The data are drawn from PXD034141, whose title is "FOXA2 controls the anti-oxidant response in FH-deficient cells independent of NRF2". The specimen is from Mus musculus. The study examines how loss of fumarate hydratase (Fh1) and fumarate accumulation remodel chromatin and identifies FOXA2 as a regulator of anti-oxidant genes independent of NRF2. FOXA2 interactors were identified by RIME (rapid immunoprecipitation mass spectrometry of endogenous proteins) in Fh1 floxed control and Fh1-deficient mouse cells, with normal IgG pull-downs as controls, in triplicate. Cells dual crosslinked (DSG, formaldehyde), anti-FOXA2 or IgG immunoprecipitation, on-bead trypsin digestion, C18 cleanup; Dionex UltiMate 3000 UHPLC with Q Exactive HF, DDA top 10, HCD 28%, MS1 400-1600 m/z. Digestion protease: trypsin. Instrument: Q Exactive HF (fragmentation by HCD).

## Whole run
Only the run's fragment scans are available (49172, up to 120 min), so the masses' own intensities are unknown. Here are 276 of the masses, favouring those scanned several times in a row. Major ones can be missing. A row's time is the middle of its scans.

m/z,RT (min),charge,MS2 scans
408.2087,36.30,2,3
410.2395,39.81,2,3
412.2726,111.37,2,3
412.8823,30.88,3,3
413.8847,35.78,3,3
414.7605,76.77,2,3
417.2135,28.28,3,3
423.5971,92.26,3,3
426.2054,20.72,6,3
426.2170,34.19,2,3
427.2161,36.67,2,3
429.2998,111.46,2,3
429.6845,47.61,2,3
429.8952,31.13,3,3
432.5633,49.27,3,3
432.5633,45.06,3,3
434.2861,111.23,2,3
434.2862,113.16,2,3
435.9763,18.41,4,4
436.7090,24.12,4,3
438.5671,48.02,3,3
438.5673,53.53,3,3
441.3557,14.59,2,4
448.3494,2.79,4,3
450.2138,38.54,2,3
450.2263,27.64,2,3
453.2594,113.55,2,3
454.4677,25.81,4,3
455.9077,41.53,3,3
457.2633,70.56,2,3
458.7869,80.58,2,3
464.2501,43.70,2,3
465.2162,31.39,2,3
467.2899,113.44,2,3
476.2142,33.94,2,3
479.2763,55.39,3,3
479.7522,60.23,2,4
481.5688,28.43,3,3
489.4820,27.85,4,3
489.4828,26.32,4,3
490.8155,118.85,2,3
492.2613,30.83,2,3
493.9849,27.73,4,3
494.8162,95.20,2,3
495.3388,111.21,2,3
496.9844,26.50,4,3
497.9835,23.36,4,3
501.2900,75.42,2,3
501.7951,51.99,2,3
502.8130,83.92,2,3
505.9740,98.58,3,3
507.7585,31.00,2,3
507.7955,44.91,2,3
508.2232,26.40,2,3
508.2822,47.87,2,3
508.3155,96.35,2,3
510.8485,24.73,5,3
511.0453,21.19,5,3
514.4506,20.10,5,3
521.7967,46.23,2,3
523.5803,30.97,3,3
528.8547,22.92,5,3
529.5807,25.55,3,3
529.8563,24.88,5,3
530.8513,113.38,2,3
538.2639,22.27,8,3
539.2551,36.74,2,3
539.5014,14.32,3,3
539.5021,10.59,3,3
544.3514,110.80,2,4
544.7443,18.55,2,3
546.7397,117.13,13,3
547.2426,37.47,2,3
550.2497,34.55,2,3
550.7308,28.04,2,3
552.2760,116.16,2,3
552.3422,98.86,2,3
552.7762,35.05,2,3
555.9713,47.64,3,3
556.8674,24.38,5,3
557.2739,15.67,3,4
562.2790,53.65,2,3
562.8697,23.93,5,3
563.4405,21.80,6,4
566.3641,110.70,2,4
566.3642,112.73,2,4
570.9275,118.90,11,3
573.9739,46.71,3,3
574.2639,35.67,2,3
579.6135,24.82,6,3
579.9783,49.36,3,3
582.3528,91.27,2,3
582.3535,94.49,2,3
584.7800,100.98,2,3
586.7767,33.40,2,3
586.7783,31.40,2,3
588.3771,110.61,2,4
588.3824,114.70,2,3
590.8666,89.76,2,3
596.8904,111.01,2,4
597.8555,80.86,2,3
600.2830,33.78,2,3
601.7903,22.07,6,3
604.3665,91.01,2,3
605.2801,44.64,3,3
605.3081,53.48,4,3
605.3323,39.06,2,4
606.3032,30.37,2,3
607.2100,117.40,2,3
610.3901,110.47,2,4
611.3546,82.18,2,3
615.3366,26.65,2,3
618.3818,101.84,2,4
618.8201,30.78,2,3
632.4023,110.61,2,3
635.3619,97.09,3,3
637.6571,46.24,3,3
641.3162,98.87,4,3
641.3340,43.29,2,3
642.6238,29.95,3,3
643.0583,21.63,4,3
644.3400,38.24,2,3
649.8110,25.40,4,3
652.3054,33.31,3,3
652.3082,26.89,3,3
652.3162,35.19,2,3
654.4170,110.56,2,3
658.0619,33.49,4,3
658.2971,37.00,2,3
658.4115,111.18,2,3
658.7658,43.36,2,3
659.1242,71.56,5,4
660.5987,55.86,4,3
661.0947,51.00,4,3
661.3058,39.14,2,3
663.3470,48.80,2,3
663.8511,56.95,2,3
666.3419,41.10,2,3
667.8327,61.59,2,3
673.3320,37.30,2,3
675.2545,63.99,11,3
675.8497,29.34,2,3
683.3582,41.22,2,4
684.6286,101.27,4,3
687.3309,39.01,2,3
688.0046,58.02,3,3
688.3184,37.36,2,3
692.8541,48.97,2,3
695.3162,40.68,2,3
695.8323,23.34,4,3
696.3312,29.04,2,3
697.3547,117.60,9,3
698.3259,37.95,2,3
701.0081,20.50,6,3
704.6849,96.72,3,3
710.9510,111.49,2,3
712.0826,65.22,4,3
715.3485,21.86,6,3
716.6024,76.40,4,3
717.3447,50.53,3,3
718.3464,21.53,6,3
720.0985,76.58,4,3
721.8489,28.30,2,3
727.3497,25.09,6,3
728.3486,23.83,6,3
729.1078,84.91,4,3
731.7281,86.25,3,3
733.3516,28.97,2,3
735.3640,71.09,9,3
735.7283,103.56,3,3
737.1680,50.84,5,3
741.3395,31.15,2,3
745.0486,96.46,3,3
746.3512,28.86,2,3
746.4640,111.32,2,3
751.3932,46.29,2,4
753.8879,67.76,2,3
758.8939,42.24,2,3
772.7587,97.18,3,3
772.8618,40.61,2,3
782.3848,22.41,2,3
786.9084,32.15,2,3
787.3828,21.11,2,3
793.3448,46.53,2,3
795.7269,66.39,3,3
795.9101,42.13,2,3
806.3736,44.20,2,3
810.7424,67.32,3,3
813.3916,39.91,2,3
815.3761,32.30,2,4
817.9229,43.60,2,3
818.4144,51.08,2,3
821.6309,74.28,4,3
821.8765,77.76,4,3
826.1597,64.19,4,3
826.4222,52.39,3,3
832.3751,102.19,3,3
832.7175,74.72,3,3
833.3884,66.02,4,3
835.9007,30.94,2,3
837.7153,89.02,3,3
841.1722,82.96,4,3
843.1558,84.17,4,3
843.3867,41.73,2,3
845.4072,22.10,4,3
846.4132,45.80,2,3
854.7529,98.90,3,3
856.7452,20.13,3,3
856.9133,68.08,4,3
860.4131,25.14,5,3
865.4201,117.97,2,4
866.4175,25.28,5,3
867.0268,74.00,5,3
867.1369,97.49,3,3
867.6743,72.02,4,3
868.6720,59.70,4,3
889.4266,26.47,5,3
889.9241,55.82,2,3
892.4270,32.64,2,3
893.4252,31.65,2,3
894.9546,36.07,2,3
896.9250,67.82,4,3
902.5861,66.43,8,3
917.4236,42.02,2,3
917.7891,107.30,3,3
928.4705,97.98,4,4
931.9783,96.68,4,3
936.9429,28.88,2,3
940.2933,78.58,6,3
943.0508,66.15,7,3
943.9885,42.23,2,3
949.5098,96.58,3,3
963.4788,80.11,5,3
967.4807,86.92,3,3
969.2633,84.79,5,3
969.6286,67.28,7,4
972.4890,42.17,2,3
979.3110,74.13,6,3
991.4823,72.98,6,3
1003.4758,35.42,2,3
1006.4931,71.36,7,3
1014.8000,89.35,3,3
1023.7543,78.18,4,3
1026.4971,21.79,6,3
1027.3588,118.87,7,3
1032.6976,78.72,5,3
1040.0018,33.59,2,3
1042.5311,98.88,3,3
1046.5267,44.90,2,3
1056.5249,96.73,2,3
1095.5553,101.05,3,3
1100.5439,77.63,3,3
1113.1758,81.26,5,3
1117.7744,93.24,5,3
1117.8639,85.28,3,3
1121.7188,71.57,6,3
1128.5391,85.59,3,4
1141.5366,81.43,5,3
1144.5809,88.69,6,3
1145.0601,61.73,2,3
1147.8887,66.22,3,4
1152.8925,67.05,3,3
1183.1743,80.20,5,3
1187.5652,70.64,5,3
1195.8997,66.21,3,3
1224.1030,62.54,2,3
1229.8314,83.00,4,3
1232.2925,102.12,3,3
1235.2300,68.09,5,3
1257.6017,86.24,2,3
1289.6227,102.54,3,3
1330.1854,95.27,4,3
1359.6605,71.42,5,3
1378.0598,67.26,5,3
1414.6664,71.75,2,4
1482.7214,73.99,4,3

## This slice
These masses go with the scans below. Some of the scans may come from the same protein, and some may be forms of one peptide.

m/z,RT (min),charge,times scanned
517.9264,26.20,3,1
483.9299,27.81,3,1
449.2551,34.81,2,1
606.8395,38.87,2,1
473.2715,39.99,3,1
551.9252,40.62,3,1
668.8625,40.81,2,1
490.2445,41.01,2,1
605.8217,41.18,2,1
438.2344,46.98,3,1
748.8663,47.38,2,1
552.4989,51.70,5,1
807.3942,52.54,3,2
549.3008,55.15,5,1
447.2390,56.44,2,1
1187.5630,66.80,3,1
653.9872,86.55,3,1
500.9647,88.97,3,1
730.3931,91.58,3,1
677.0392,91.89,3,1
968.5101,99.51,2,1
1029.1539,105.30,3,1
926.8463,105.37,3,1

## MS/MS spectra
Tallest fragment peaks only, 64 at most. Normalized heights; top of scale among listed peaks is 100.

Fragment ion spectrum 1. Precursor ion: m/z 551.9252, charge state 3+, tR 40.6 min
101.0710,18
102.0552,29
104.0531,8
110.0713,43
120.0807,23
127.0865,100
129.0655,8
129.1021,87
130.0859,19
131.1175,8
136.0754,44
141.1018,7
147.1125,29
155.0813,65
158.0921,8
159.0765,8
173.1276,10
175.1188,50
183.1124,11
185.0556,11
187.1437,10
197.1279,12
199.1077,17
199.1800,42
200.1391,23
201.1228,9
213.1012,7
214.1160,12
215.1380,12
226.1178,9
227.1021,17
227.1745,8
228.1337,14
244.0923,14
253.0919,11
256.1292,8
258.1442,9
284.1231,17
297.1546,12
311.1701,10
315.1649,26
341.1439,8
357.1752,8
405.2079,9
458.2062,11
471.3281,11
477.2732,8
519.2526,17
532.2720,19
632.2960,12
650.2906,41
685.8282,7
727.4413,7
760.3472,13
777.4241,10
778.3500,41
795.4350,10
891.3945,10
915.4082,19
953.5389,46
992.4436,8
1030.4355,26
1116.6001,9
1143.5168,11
Top hit: GPENLLDHQMNTER (confidence 99%)
From: Melanoma inhibitory activity protein 2 (Mia2, Q91ZV0)
Fragment matches:
  175.1188 y1
  405.2079 y3
  519.2526 y4
  650.2906 y5
  778.3500 y6
  915.4082 y7
  458.2062 y7++
  1030.4355 y8
  1143.5168 y9
  685.8282 y11++
  155.0813 b2
  284.1231 b3
  158.0921 y1-NH3
  127.0865 a2
  256.1292 a3
  341.1439 internal PEN
  357.1752 internal ENL
  101.0710 imm Q
  102.0552 imm E
  104.0531 imm M
  110.0713 imm H

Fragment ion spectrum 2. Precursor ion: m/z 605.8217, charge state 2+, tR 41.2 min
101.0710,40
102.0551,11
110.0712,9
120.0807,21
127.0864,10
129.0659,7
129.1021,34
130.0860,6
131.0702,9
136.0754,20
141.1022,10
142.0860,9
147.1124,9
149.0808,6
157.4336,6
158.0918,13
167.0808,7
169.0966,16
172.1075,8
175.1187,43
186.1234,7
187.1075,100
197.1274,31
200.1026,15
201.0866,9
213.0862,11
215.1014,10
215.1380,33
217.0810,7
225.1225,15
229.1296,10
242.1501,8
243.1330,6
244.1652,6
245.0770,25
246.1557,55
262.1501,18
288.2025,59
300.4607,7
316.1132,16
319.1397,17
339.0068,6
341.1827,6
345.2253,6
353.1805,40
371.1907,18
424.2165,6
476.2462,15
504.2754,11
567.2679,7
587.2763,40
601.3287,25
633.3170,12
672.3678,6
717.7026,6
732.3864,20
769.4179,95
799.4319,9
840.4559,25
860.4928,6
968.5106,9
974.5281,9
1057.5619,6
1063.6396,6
Top hit: EIQAPAPTDIR (confidence 99%)
From: U3 small nucleolar RNA-interacting protein 2 (Rrp9, Q91WM3)
Fragment matches:
  175.1187 y1
  288.2025 y2
  504.2754 y4
  601.3287 y5
  672.3678 y6
  769.4179 y7
  840.4559 y8
  968.5106 y9
  243.1330 b2
  371.1907 b3
  158.0918 y1-NH3
  476.2462 y9-NH3++
  225.1225 b2-H2O
  353.1805 b3-H2O
  424.2165 b4-H2O
  102.0551 a1
  215.1380 a2
  101.0710 imm Q

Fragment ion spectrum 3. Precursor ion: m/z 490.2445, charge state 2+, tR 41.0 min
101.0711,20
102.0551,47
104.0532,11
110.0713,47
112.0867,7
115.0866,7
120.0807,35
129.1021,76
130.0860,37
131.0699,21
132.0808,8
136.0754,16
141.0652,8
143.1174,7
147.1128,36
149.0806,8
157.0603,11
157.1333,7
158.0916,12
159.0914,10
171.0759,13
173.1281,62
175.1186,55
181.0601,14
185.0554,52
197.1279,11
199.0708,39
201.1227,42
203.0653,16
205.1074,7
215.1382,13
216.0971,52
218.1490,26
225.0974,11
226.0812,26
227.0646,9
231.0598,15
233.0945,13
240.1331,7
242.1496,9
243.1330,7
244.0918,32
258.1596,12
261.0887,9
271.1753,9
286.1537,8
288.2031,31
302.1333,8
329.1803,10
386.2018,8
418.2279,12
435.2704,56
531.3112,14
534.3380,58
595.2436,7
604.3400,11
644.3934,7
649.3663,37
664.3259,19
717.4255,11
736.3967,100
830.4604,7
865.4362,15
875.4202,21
Top hit: NESDVFLR (confidence 99%)
From: U3 small nucleolar RNA-associated protein 4 homolog (Utp4, Q8R2N2)
Fragment matches:
  175.1186 y1
  288.2031 y2
  435.2704 y3
  534.3380 y4
  649.3663 y5
  736.3967 y6
  865.4362 y7
  244.0918 b2
  158.0916 y1-NH3
  271.1753 y2-NH3
  226.0812 b2-H2O
  227.0646 b2-NH3
  216.0971 a2
  302.1333 internal SDV
  102.0551 imm E
  112.0867 imm R-NH3
  120.0807 imm F

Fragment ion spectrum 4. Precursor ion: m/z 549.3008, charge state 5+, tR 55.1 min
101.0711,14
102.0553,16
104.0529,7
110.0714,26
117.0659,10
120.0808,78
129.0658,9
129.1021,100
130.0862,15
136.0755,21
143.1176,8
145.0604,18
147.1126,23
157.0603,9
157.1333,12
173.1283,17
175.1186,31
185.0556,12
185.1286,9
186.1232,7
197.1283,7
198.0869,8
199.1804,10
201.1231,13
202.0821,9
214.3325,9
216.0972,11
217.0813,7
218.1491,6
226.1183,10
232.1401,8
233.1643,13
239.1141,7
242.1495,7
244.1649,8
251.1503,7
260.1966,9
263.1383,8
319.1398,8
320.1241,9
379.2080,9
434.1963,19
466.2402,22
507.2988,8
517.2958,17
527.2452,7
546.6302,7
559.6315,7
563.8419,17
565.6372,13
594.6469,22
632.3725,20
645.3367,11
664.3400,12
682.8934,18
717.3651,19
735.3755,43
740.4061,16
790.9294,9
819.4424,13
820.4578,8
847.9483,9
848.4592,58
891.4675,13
Top hit: AVAHSPTALISGGTDTHLVIRPLMER (confidence 99%)
From: U3 small nucleolar RNA-associated protein 4 homolog (Utp4, Q8R2N2)
Fragment matches:
  175.1186 y1
  645.3367 y5
  507.2988 y8++
  563.8419 y9++
  632.3725 y10++
  682.8934 y11++
  740.4061 y12++
  790.9294 y13++
  819.4424 y14++
  546.6302 y14+++
  847.9483 y15++
  565.6372 y15+++
  891.4675 y16++
  594.6469 y16+++
  242.1495 b3
  379.2080 b4
  466.2402 b5
  664.3400 b7
  735.3755 b8
  848.4592 b9
  717.3651 b8-H2O
  143.1176 a2
  117.0659 internal SG-CO
  145.0604 internal SG
  157.1333 internal AL-CO
  173.1283 internal IS-CO
  185.1286 internal AL
  198.0869 internal GGT-H2O
  201.1231 internal IS
  202.0821 internal SGG
  216.0972 internal GGT
  217.0813 internal TD
  239.1141 internal TH
  251.1503 internal HL
  102.0553 imm E
  104.0529 imm M
  110.0714 imm H

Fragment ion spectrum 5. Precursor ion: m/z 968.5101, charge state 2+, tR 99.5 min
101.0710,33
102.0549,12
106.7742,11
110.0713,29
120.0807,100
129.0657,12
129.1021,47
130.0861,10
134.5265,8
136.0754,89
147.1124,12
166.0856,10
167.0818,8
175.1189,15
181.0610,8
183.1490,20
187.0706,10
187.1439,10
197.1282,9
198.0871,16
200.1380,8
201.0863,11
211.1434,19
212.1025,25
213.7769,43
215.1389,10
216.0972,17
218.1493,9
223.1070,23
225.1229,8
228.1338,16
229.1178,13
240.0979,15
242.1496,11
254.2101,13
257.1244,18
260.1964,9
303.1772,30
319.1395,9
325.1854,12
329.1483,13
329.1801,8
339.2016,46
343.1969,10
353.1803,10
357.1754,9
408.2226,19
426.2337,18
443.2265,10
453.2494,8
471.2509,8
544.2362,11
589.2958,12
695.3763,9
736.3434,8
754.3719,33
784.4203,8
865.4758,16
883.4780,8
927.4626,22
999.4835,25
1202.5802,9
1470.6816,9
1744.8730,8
Top hit: TIQQLEAVLGEPLQSYF (confidence 99%)
From: HEAT repeat-containing protein 1 (Heatr1, G3X9B1)
Fragment matches:
  166.0856 y1
  329.1483 y2
  544.2362 y4
  754.3719 y6
  215.1389 b2
  343.1969 b3
  471.2509 b4
  784.4203 b7
  883.4780 b8
  197.1282 b2-H2O
  325.1854 b3-H2O
  453.2494 b4-H2O
  695.3763 b6-H2O
  865.4758 b8-H2O
  187.1439 a2
  329.1801 internal LQS
  339.2016 internal PLQ
  426.2337 internal PLQS
  589.2958 internal PLQSY
  101.0710 imm Q
  102.0549 imm E
  120.0807 imm F
  136.0754 imm Y

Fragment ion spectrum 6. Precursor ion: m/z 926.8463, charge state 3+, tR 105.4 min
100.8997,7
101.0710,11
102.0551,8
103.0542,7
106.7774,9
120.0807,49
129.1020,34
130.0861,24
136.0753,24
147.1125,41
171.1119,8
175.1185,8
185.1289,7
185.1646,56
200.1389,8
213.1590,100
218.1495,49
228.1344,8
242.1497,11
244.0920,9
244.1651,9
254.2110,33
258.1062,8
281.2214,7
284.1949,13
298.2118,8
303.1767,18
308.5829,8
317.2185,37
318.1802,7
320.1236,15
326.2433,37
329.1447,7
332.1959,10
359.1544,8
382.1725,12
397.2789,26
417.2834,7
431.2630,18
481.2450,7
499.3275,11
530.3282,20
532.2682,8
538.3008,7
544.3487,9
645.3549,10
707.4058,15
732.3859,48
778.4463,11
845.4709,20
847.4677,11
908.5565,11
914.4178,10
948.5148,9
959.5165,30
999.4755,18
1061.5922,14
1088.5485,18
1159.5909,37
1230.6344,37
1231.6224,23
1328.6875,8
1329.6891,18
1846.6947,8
Top hit: VLLAFYASTIVSALVAAENLSDNVVAK (confidence 99%)
From: HEAT repeat-containing protein 1 (Heatr1, G3X9B1)
Fragment matches:
  147.1125 y1
  218.1495 y2
  317.2185 y3
  530.3282 y5
  645.3549 y6
  732.3859 y7
  845.4709 y8
  959.5165 y9
  1088.5485 y10
  1159.5909 y11
  1230.6344 y12
  1329.6891 y13
  213.1590 b2
  326.2433 b3
  397.2789 b4
  544.3487 b5
  707.4058 b6
  778.4463 b7
  129.1020 y1-H2O
  130.0861 y1-NH3
  200.1389 y2-H2O
  847.4677 b8-H2O
  948.5148 b9-H2O
  1061.5922 b10-H2O
  185.1646 a2
  171.1119 internal VA
  185.1289 internal LA
  228.1344 internal NL
  242.1497 internal VAA
  244.0920 internal EN
  284.1949 internal ALV
  298.2118 internal LLA
  329.1447 internal DNV
  332.1959 internal LAF
  382.1725 internal AFY
  102.0551 imm E
  120.0807 imm F
  136.0753 imm Y

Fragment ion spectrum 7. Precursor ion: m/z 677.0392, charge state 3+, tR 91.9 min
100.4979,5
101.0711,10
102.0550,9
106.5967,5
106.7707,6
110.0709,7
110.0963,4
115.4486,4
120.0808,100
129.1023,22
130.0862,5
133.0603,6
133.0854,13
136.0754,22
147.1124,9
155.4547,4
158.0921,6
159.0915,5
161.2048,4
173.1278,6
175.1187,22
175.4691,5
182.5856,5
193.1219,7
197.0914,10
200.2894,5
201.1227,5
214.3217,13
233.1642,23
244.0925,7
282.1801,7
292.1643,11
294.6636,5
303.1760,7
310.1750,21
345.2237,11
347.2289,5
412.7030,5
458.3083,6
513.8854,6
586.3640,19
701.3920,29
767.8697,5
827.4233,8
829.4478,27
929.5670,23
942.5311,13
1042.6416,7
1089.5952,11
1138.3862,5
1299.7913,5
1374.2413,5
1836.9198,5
Top hit: AASLQQDLLFLQDQLGLR (confidence 99%)
From: HAUS augmin-like complex subunit 5 (Haus5, Q9D786)
Fragment matches:
  175.1187 y1
  345.2237 y3
  458.3083 y4
  586.3640 y5
  701.3920 y6
  829.4478 y7
  942.5311 y8
  1089.5952 y9
  827.4233 b8
  158.0921 y1-NH3
  173.1278 internal SL-CO
  201.1227 internal SL
  244.0925 internal QD
  101.0711 imm Q
  120.0808 imm F

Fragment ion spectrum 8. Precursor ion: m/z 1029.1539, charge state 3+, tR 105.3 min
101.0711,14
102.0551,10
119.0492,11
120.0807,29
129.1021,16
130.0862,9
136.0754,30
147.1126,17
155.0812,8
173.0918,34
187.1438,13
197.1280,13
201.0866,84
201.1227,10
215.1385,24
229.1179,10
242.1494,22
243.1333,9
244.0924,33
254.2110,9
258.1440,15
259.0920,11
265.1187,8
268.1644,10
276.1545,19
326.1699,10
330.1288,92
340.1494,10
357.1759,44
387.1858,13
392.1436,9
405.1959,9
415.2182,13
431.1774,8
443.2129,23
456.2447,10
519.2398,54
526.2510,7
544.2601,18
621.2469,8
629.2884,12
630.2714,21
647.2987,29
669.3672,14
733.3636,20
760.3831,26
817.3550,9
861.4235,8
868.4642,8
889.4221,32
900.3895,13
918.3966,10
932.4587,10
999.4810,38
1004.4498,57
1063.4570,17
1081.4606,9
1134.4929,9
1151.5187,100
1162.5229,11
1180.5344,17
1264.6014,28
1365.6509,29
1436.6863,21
Top hit: AEEITSDATYVLQDLATLFDELQNEEK (confidence 90%)
From: HEAT repeat-containing protein 1 (Heatr1, G3X9B1)
Fragment matches:
  147.1126 y1
  276.1545 y2
  405.1959 y3
  519.2398 y4
  647.2987 y5
  760.3831 y6
  889.4221 y7
  1004.4498 y8
  1151.5187 y9
  1264.6014 y10
  1365.6509 y11
  1436.6863 y12
  201.0866 b2
  330.1288 b3
  443.2129 b4
  544.2601 b5
  817.3550 b8
  918.3966 b9
  1081.4606 b10
  1180.5344 b11
  129.1021 y1-H2O
  130.0862 y1-NH3
  258.1440 y2-H2O
  387.1858 y3-H2O
  629.2884 y5-H2O
  630.2714 y5-NH3
  1134.4929 y9-NH3
  526.2510 b5-H2O
  900.3895 b9-H2O
  1063.4570 b10-H2O
  1162.5229 b11-H2O
  173.0918 a2
  415.2182 a4
  187.1438 internal IT-CO
  197.1280 internal IT-H2O
  201.1227 internal DL-CO
  215.1385 internal IT
  229.1179 internal DL
  242.1494 internal LQ
  243.1333 internal EI
  244.0924 internal QD
  259.0920 internal EE
  265.1187 internal TY
  357.1759 internal LQD
  392.1436 internal FDE
  456.2447 internal VLQD
  101.0711 imm Q
  102.0551 imm E
  120.0807 imm F
  136.0754 imm Y

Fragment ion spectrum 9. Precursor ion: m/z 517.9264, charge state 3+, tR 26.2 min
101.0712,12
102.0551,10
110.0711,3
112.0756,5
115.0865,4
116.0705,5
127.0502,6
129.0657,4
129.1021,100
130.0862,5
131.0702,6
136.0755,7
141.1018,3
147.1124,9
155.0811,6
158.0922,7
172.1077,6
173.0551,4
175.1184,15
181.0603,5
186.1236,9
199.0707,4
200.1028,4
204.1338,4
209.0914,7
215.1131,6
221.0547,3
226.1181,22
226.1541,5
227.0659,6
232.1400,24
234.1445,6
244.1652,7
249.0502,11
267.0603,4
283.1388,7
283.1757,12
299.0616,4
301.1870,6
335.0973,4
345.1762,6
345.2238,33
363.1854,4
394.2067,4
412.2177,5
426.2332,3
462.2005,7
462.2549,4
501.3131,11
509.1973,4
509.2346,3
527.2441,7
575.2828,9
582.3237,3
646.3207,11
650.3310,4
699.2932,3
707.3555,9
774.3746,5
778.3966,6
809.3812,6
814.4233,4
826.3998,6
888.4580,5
Top hit: KAM[Oxidation]DLAQAGSTVESK (confidence 99%)
From: RRP12-like protein (Rrp12, Q6P5B0)
Fragment matches:
  147.1124 y1
  234.1445 y2
  363.1854 y3
  462.2549 y4
  650.3310 y6
  707.3555 y7
  778.3966 y8
  462.2005 b4
  575.2828 b5
  646.3207 b6
  774.3746 b7
  129.1021 y1-H2O
  130.0862 y1-NH3
  345.1762 y3-H2O
  283.1757 b3-CH4SO
  582.3237 b6-CH4SO
  101.0712 imm Q
  102.0551 imm E

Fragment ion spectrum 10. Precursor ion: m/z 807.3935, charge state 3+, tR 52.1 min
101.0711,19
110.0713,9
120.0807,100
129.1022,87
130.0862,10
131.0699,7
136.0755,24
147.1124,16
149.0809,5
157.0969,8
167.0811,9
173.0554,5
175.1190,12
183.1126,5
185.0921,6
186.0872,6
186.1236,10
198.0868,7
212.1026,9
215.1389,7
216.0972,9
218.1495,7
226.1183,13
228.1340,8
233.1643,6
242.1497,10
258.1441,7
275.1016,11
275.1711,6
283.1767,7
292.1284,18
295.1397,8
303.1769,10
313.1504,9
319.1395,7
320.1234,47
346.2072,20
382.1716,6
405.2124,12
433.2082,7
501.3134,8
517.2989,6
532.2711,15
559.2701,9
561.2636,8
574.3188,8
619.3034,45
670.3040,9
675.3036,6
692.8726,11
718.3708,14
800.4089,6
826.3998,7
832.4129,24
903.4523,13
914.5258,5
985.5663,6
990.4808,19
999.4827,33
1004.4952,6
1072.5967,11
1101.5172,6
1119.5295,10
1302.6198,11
Top hit: NGFIQSLKDDPSQSANVSGEAQK (confidence 75%)
Fragment matches:
  147.1124 y1
  275.1711 y2
  346.2072 y3
  532.2711 y5
  619.3034 y6
  718.3708 y7
  832.4129 y8
  903.4523 y9
  990.4808 y10
  319.1395 b3
  1302.6198 b12
  129.1022 y1-H2O
  130.0862 y1-NH3
  258.1441 y2-NH3
  1101.5172 b10-NH3
  295.1397 internal PSQ-H2O
  313.1504 internal PSQ
  101.0711 imm Q
  120.0807 imm F

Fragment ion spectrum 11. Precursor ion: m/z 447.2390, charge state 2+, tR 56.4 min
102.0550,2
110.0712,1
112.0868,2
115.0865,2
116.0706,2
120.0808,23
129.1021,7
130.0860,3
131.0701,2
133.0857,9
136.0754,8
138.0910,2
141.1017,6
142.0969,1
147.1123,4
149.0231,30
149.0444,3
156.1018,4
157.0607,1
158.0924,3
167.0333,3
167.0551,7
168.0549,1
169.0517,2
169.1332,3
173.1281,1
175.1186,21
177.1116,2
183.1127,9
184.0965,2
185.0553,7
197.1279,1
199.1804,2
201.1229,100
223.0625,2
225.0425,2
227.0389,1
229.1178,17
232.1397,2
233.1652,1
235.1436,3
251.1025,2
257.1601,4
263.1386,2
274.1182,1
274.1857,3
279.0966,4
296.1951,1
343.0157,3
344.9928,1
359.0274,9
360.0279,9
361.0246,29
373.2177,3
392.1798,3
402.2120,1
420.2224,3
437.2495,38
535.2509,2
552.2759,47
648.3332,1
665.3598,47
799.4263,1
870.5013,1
Top hit: DLIDYVR (confidence 99%)
From: Nucleolar protein 16 (Nop16, Q9CPT5)
Fragment matches:
  175.1186 y1
  274.1857 y2
  437.2495 y3
  552.2759 y4
  665.3598 y5
  229.1178 b2
  158.0924 y1-NH3
  257.1601 y2-NH3
  420.2224 y3-NH3
  535.2509 y4-NH3
  648.3332 y5-NH3
  201.1229 a2
  235.1436 internal YV-CO
  251.1025 internal DY-CO
  263.1386 internal YV
  279.0966 internal DY
  392.1798 internal IDY
  112.0868 imm R-NH3
  136.0754 imm Y

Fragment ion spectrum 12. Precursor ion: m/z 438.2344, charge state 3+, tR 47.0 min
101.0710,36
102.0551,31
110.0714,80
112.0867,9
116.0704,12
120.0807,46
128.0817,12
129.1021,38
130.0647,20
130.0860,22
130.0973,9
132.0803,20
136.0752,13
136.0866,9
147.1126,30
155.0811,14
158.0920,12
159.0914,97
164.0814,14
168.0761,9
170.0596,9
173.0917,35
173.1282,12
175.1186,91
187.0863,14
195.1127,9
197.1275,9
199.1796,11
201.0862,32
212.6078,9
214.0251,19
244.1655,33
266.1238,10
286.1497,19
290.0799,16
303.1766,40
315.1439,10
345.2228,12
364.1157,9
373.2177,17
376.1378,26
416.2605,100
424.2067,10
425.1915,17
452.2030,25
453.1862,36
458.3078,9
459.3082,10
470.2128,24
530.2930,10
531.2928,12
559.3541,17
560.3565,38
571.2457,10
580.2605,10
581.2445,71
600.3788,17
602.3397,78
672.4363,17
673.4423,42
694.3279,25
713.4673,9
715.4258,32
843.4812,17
Top hit: QGFHQLWLQR (confidence 99%)
From: U3 small nucleolar RNA-associated protein 4 homolog (Utp4, Q8R2N2)
Fragment matches:
  175.1186 y1
  303.1766 y2
  416.2605 y3
  602.3397 y4
  715.4258 y5
  843.4812 y6
  470.2128 b4
  286.1497 y2-NH3
  168.0761 b2-H2O
  315.1439 b3-H2O
  452.2030 b4-H2O
  453.1862 b4-NH3
  580.2605 b5-H2O
  581.2445 b5-NH3
  694.3279 b6-NH3
  101.0710 a1
  158.0920 a2
  266.1238 internal HQ
  110.0714 imm H
  112.0867 imm R-NH3
  120.0807 imm F
  159.0914 imm W
Likely co-fragmented peptide: AELTLGLR [z=2] - b2 201.0862, y3 345.2228, y4 458.3078, y5 559.3541, y6 672.4363

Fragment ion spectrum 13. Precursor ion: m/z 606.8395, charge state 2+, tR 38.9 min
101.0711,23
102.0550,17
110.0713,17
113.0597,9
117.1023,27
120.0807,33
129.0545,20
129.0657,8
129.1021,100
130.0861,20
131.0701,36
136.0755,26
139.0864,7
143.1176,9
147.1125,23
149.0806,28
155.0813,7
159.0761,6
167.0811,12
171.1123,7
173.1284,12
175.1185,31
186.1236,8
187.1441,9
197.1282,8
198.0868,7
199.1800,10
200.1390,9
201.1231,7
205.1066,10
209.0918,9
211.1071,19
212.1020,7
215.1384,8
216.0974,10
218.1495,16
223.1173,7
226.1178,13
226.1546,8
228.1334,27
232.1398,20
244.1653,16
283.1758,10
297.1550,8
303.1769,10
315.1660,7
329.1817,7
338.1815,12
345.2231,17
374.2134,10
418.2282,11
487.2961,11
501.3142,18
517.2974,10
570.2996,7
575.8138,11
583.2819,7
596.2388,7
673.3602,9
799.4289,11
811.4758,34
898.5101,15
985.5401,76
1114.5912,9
Top hit: VQSSPNLLAAGR (confidence 99%)
From: Sorbin and SH3 domain-containing protein 2 (Sorbs2, Q3UTJ2)
Fragment matches:
  175.1185 y1
  232.1398 y2
  303.1769 y3
  374.2134 y4
  487.2961 y5
  811.4758 y8
  898.5101 y9
  985.5401 y10
  228.1334 b2
  315.1660 b3
  211.1071 b2-NH3
  297.1550 b3-H2O
  200.1390 a2
  101.0711 imm Q

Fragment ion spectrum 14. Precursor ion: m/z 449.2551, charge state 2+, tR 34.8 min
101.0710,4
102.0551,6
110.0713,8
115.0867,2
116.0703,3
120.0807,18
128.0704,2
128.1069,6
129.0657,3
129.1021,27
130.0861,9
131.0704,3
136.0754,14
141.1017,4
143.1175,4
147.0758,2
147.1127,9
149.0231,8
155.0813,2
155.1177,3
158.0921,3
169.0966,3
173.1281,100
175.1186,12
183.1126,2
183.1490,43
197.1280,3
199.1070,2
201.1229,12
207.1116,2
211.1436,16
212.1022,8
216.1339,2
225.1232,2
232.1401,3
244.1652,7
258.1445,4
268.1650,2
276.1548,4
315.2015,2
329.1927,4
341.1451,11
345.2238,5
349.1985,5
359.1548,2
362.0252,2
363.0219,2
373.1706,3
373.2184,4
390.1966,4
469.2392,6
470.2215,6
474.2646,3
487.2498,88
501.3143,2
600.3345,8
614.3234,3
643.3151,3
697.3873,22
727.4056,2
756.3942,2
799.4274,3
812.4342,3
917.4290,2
Top hit: SLPLPNEK (confidence 99%)
From: U3 small nucleolar RNA-associated protein 4 homolog (Utp4, Q8R2N2)
Fragment matches:
  147.1127 y1
  276.1548 y2
  390.1966 y3
  487.2498 y4
  600.3345 y5
  697.3873 y6
  349.1985 y6++
  201.1229 b2
  129.1021 y1-H2O
  130.0861 y1-NH3
  258.1445 y2-H2O
  373.1706 y3-NH3
  469.2392 y4-H2O
  470.2215 y4-NH3
  183.1126 b2-H2O
  173.1281 a2
  183.1490 internal LP-CO
  211.1436 internal LP
  212.1022 internal PN
  341.1451 internal PNE
  102.0551 imm E

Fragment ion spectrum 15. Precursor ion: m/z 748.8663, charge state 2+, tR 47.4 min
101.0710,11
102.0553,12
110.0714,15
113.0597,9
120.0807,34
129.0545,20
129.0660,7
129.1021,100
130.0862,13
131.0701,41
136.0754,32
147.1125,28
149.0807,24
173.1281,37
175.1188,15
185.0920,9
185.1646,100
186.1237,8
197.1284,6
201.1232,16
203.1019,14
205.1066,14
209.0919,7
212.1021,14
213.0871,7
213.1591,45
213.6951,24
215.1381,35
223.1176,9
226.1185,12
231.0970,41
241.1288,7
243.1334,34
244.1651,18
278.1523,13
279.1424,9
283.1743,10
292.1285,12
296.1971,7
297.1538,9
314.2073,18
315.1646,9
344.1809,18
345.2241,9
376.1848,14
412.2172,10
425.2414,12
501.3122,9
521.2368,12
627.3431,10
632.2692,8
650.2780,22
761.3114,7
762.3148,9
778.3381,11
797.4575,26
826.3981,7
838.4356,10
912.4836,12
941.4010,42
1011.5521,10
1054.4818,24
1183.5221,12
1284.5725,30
Top hit: VITELYQENEMK (confidence 99%)
From: Melanoma inhibitory activity protein 2 (Mia2, Q91ZV0)
Fragment matches:
  147.1125 y1
  278.1523 y2
  521.2368 y4
  650.2780 y5
  778.3381 y6
  941.4010 y7
  1054.4818 y8
  1183.5221 y9
  1284.5725 y10
  213.1591 b2
  314.2073 b3
  129.1021 y1-H2O
  130.0862 y1-NH3
  632.2692 y5-H2O
  761.3114 y6-NH3
  296.1971 b3-H2O
  425.2414 b4-H2O
  185.1646 a2
  344.1809 internal ITE
  101.0710 imm Q
  102.0553 imm E
  136.0754 imm Y

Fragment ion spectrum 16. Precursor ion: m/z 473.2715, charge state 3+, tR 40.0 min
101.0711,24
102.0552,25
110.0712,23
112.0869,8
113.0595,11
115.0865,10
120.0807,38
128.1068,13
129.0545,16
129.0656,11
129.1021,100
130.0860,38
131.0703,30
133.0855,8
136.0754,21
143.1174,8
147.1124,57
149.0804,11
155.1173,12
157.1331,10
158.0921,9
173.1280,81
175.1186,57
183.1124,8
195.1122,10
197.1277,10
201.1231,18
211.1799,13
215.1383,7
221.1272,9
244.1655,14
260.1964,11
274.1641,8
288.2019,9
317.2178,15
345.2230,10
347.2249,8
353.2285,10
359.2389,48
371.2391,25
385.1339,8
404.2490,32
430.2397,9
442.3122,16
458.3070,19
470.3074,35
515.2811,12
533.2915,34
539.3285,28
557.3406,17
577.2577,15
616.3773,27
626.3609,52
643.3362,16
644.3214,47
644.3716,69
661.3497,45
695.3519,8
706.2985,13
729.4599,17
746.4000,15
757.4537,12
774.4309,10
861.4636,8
Top hit: RLTVSSLQESGLK (confidence 99%)
From: Filamin-A (Flna, Q8BTM8)
Fragment matches:
  147.1124 y1
  260.1964 y2
  317.2178 y3
  404.2490 y4
  533.2915 y5
  661.3497 y6
  774.4309 y7
  861.4636 y8
  371.2391 b3
  470.3074 b4
  557.3406 b5
  644.3716 b6
  757.4537 b7
  129.1021 y1-H2O
  130.0860 y1-NH3
  515.2811 y5-H2O
  643.3362 y6-H2O
  644.3214 y6-NH3
  353.2285 b3-H2O
  539.3285 b5-H2O
  626.3609 b6-H2O
  442.3122 a4
  616.3773 a6
  729.4599 a7
  173.1280 internal TV-CO
  183.1124 internal TV-H2O
  197.1277 internal LT-H2O
  201.1231 internal TV
  215.1383 internal LT
  101.0711 imm Q
  102.0552 imm E
  112.0869 imm R-NH3

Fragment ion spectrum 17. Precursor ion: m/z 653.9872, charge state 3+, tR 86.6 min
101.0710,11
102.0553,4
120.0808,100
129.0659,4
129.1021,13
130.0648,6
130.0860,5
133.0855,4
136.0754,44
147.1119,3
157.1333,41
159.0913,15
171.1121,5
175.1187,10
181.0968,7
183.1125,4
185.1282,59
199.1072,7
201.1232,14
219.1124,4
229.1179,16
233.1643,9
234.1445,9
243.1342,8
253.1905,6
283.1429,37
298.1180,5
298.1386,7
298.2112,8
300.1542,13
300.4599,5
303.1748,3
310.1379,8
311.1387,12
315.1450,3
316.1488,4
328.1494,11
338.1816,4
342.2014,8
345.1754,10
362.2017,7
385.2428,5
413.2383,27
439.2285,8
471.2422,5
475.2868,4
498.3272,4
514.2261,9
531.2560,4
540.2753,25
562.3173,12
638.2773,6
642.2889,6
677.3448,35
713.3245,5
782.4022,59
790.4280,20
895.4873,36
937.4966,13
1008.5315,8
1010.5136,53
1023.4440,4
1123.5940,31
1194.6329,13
Top hit: FYPTEWQAFIDSLQSK (confidence 99%)
From: Nucleolar protein 16 (Nop16, Q9CPT5)
Fragment matches:
  147.1119 y1
  234.1445 y2
  362.2017 y3
  475.2868 y4
  562.3173 y5
  677.3448 y6
  790.4280 y7
  937.4966 y8
  1008.5315 y9
  311.1387 b2
  638.2773 b5
  1023.4440 b8
  129.1021 y1-H2O
  130.0860 y1-NH3
  345.1754 y3-NH3
  283.1429 a2
  298.1386 internal IDS-H2O
  310.1379 internal PTE-H2O
  316.1488 internal IDS
  328.1494 internal PTE
  514.2261 internal PTEW
  642.2889 internal PTEWQ
  713.3245 internal PTEWQA
  101.0710 imm Q
  102.0553 imm E
  120.0808 imm F
  136.0754 imm Y
  159.0913 imm W
Likely co-fragmented peptide: LALDIEITTYR [z=2] - y1 175.1187, b2 185.1282, b3 298.2112, y2 338.1816, b4 413.2383, y3 439.2285, y4 540.2753, y6 782.4022, y7 895.4873, y8 1010.5136, y9 1123.5940, y10 1194.6329

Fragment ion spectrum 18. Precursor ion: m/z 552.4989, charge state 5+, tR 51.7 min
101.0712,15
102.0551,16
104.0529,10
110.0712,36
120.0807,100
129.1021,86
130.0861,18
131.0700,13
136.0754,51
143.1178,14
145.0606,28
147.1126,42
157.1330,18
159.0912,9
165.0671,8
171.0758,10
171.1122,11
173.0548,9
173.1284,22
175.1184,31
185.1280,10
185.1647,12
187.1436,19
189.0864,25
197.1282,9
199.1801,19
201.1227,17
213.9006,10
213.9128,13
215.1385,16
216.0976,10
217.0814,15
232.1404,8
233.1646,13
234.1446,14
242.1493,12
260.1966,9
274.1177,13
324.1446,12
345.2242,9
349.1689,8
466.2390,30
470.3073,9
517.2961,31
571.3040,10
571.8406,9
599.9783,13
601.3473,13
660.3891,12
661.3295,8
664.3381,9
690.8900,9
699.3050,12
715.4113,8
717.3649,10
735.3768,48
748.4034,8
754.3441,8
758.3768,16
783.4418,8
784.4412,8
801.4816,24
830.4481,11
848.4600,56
Relative to scan 4, this peptide measures about 15.99 Da heavier. Shared peaks include scan 4's b3, b5, b7, b8, b9 and y1. Moved by the same mass, divided by the ion's charge: scan 4's y5 to 661.3295, y9++ to 571.8406, y11++ to 690.8900, y12++ to 748.4034, y16+++ to 599.9783.
Top hit: AVAHSPTALISGGTDTHLVIRPLM[Oxidation]ER (confidence 90%)
From: U3 small nucleolar RNA-associated protein 4 homolog (Utp4, Q8R2N2)
Fragment matches:
  175.1184 y1
  661.3295 y5
  571.8406 y9++
  690.8900 y11++
  748.4034 y12++
  599.9783 y16+++
  171.1122 b2
  242.1493 b3
  466.2390 b5
  664.3381 b7
  735.3768 b8
  848.4600 b9
  717.3649 b8-H2O
  830.4481 b9-H2O
  143.1178 a2
  216.0976 internal GGT
  102.0551 imm E
  104.0529 imm M
  110.0712 imm H

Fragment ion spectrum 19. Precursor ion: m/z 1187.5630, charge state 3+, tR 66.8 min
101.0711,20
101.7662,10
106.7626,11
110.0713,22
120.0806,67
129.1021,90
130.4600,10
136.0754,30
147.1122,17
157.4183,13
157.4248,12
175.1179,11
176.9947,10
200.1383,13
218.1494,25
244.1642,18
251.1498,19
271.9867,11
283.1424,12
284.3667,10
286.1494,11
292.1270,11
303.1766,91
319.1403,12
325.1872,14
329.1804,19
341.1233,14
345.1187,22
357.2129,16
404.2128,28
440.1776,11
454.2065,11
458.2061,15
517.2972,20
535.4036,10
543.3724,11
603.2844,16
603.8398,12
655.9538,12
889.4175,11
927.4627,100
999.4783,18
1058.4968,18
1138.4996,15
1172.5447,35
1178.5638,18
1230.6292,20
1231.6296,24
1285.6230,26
Top hit: no confident match

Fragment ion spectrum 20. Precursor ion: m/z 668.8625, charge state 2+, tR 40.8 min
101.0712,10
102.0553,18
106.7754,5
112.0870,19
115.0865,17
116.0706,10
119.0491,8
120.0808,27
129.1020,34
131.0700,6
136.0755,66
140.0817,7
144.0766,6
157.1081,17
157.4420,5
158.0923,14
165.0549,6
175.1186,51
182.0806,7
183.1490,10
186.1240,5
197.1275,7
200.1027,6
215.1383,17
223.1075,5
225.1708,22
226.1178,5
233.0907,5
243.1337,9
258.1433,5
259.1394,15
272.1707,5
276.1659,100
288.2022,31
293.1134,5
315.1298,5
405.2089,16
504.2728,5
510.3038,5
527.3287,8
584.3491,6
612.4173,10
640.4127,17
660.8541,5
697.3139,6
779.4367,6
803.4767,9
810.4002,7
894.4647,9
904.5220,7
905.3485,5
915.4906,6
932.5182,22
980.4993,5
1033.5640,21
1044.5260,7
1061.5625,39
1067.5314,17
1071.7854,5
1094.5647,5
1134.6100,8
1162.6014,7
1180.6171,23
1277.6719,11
Top hit: RISGLIYEETR (confidence 99%)
From: Histone H4 (H4c1, P62806)
Fragment matches:
  175.1186 y1
  276.1659 y2
  405.2089 y3
  697.3139 y5
  810.4002 y6
  980.4993 y8
  1067.5314 y9
  1180.6171 y10
  527.3287 b5
  640.4127 b6
  803.4767 b7
  932.5182 b8
  1061.5625 b9
  1162.6014 b10
  157.1081 y1-H2O
  158.0923 y1-NH3
  259.1394 y2-NH3
  510.3038 b5-NH3
  915.4906 b8-NH3
  1044.5260 b9-NH3
  612.4173 a6
  904.5220 a8
  1033.5640 a9
  1134.6100 a10
  258.1433 internal ISG
  293.1134 internal YE
  102.0553 imm E
  112.0870 imm R-NH3
  136.0755 imm Y

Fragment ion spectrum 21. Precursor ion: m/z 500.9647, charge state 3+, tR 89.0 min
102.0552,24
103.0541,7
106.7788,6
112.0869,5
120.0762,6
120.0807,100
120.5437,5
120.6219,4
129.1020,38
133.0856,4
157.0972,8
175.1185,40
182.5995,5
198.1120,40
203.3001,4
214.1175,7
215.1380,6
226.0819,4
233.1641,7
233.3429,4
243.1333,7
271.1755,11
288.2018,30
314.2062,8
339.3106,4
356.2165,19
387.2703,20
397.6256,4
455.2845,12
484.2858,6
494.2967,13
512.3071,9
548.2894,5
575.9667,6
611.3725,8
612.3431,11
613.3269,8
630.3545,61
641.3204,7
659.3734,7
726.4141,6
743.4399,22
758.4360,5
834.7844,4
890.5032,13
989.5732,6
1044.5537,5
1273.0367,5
Top hit: GVLK[Glutaryl]VFLENVIR (confidence 90%)
From: Histone H4 (H4c1, P62806)
Fragment matches:
  175.1185 y1
  288.2018 y2
  387.2703 y3
  630.3545 y5
  743.4399 y6
  890.5032 y7
  989.5732 y8
  157.0972 b2
  512.3071 b4
  611.3725 b5
  758.4360 b6
  271.1755 y2-NH3
  484.2858 y4-NH3
  612.3431 y5-H2O
  613.3269 y5-NH3
  726.4141 y6-NH3
  494.2967 b4-H2O
  129.1020 a2
  214.1175 internal NV
  215.1380 internal LE-CO
  243.1333 internal LE
  356.2165 internal LK[Glutaryl]
  455.2845 internal VLK[Glutaryl]
  102.0552 imm E
  112.0869 imm R-NH3
  120.0807 imm F

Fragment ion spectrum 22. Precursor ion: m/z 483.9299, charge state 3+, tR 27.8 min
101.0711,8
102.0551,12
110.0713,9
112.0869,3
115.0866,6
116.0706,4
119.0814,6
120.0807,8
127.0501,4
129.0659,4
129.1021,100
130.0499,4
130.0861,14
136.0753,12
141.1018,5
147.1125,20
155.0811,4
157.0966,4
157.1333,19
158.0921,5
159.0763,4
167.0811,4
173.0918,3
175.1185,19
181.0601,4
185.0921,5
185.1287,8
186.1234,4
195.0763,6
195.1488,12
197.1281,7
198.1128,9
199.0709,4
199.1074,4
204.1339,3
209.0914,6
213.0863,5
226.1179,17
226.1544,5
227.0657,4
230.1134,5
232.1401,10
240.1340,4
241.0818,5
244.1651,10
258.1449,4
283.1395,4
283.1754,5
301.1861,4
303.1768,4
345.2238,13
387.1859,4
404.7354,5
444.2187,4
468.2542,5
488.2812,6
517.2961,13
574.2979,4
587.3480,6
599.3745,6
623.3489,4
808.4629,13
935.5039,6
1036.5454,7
Top hit: ALTQTGGPHVK[Glutaryl]AR (confidence 90%)
From: Filamin-A (Flna, Q8BTM8)
Fragment matches:
  175.1185 y1
  488.2812 y3
  587.3480 y4
  935.5039 y8
  468.2542 y8++
  1036.5454 y9
  185.1287 b2
  158.0921 y1-NH3
  574.2979 y10-NH3++
  157.1333 a2
  101.0711 imm Q
  110.0713 imm H
  112.0869 imm R-NH3

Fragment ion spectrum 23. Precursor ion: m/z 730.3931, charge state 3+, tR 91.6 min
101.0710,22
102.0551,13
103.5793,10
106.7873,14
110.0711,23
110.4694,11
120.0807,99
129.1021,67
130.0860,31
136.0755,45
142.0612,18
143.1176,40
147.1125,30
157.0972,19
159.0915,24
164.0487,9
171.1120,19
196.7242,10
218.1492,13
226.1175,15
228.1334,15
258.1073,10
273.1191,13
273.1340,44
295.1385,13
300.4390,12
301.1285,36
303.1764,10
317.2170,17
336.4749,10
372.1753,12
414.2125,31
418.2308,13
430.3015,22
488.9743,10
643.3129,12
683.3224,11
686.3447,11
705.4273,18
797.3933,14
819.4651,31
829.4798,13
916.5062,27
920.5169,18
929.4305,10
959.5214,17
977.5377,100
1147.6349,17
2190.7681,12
Top hit: NWIEEVTGLGIGTNFQLGLK (confidence 99%)
From: Calponin-3 (Cnn3, Q9DAW9)
Fragment matches:
  147.1125 y1
  317.2170 y3
  430.3015 y4
  705.4273 y6
  819.4651 y7
  920.5169 y8
  977.5377 y9
  1147.6349 y11
  301.1285 b2
  414.2125 b3
  929.4305 b8
  129.1021 y1-H2O
  130.0860 y1-NH3
  959.5214 y9-H2O
  273.1340 a2
  143.1176 internal GL-CO
  171.1120 internal GL
  228.1334 internal GLG
  273.1191 internal GTN
  372.1753 internal IEE
  101.0710 imm Q
  102.0551 imm E
  120.0807 imm F
  159.0915 imm W

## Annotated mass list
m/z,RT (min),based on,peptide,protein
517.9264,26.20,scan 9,KAM[Oxidation]DLAQAGSTVESK,Rrp12
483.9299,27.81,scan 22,ALTQTGGPHVK[Glutaryl]AR,Flna
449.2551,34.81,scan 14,SLPLPNEK,Utp4
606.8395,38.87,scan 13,VQSSPNLLAAGR,Sorbs2
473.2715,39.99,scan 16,RLTVSSLQESGLK,Flna
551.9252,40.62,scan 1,GPENLLDHQMNTER,Mia2
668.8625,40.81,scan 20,RISGLIYEETR,H4c1
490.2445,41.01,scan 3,NESDVFLR,Utp4
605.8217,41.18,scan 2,EIQAPAPTDIR,Rrp9
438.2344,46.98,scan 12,QGFHQLWLQR,Utp4
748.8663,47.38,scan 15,VITELYQENEMK,Mia2
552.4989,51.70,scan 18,AVAHSPTALISGGTDTHLVIRPLM[Oxidation]ER,Utp4
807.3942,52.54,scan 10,NGFIQSLKDDPSQSANVSGEAQK (uncertain),-
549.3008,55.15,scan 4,AVAHSPTALISGGTDTHLVIRPLMER,Utp4
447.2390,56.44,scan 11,DLIDYVR,Nop16
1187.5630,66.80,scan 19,no label,-
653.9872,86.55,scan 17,FYPTEWQAFIDSLQSK,Nop16
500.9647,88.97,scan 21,GVLK[Glutaryl]VFLENVIR,H4c1
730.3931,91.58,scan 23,NWIEEVTGLGIGTNFQLGLK,Cnn3
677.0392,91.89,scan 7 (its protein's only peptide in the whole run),AASLQQDLLFLQDQLGLR,Haus5 (rests on one peptide)
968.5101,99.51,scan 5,TIQQLEAVLGEPLQSYF,Heatr1
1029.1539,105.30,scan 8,AEEITSDATYVLQDLATLFDELQNEEK,Heatr1
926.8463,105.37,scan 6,VLLAFYASTIVSALVAAENLSDNVVAK,Heatr1

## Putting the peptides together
- Scans 1 and 15: 2 peptides of Melanoma inhibitory activity protein 2 (Mia2, Q91ZV0). These scans cover residues 979-990 and 1156-1169 of its 1396 residues.
- Scans 3, 4, 12, 14 and 18: 4 peptides of U3 small nucleolar RNA-associated protein 4 homolog (Utp4, Q8R2N2). These scans cover residues 292-317, 570-579, 610-617 and 628-635 of its 686 residues.
- Scans 5, 6 and 8: 3 peptides of HEAT repeat-containing protein 1 (Heatr1, G3X9B1). These scans cover residues 215-241, 963-989 and 2127-2143 of its 2143 residues.
- Scans 11 and 17: 2 peptides of Nucleolar protein 16 (Nop16, Q9CPT5). These scans cover residues 114-120 and 158-173 of its 178 residues.
- Scans 16 and 22: 2 peptides of Filamin-A (Flna, Q8BTM8). These scans cover residues 1284-1296 and 2334-2346 of its 2647 residues.
- Scans 20 and 21: 2 peptides of Histone H4 (H4c1, P62806). These scans cover residues 46-68 of its 103 residues.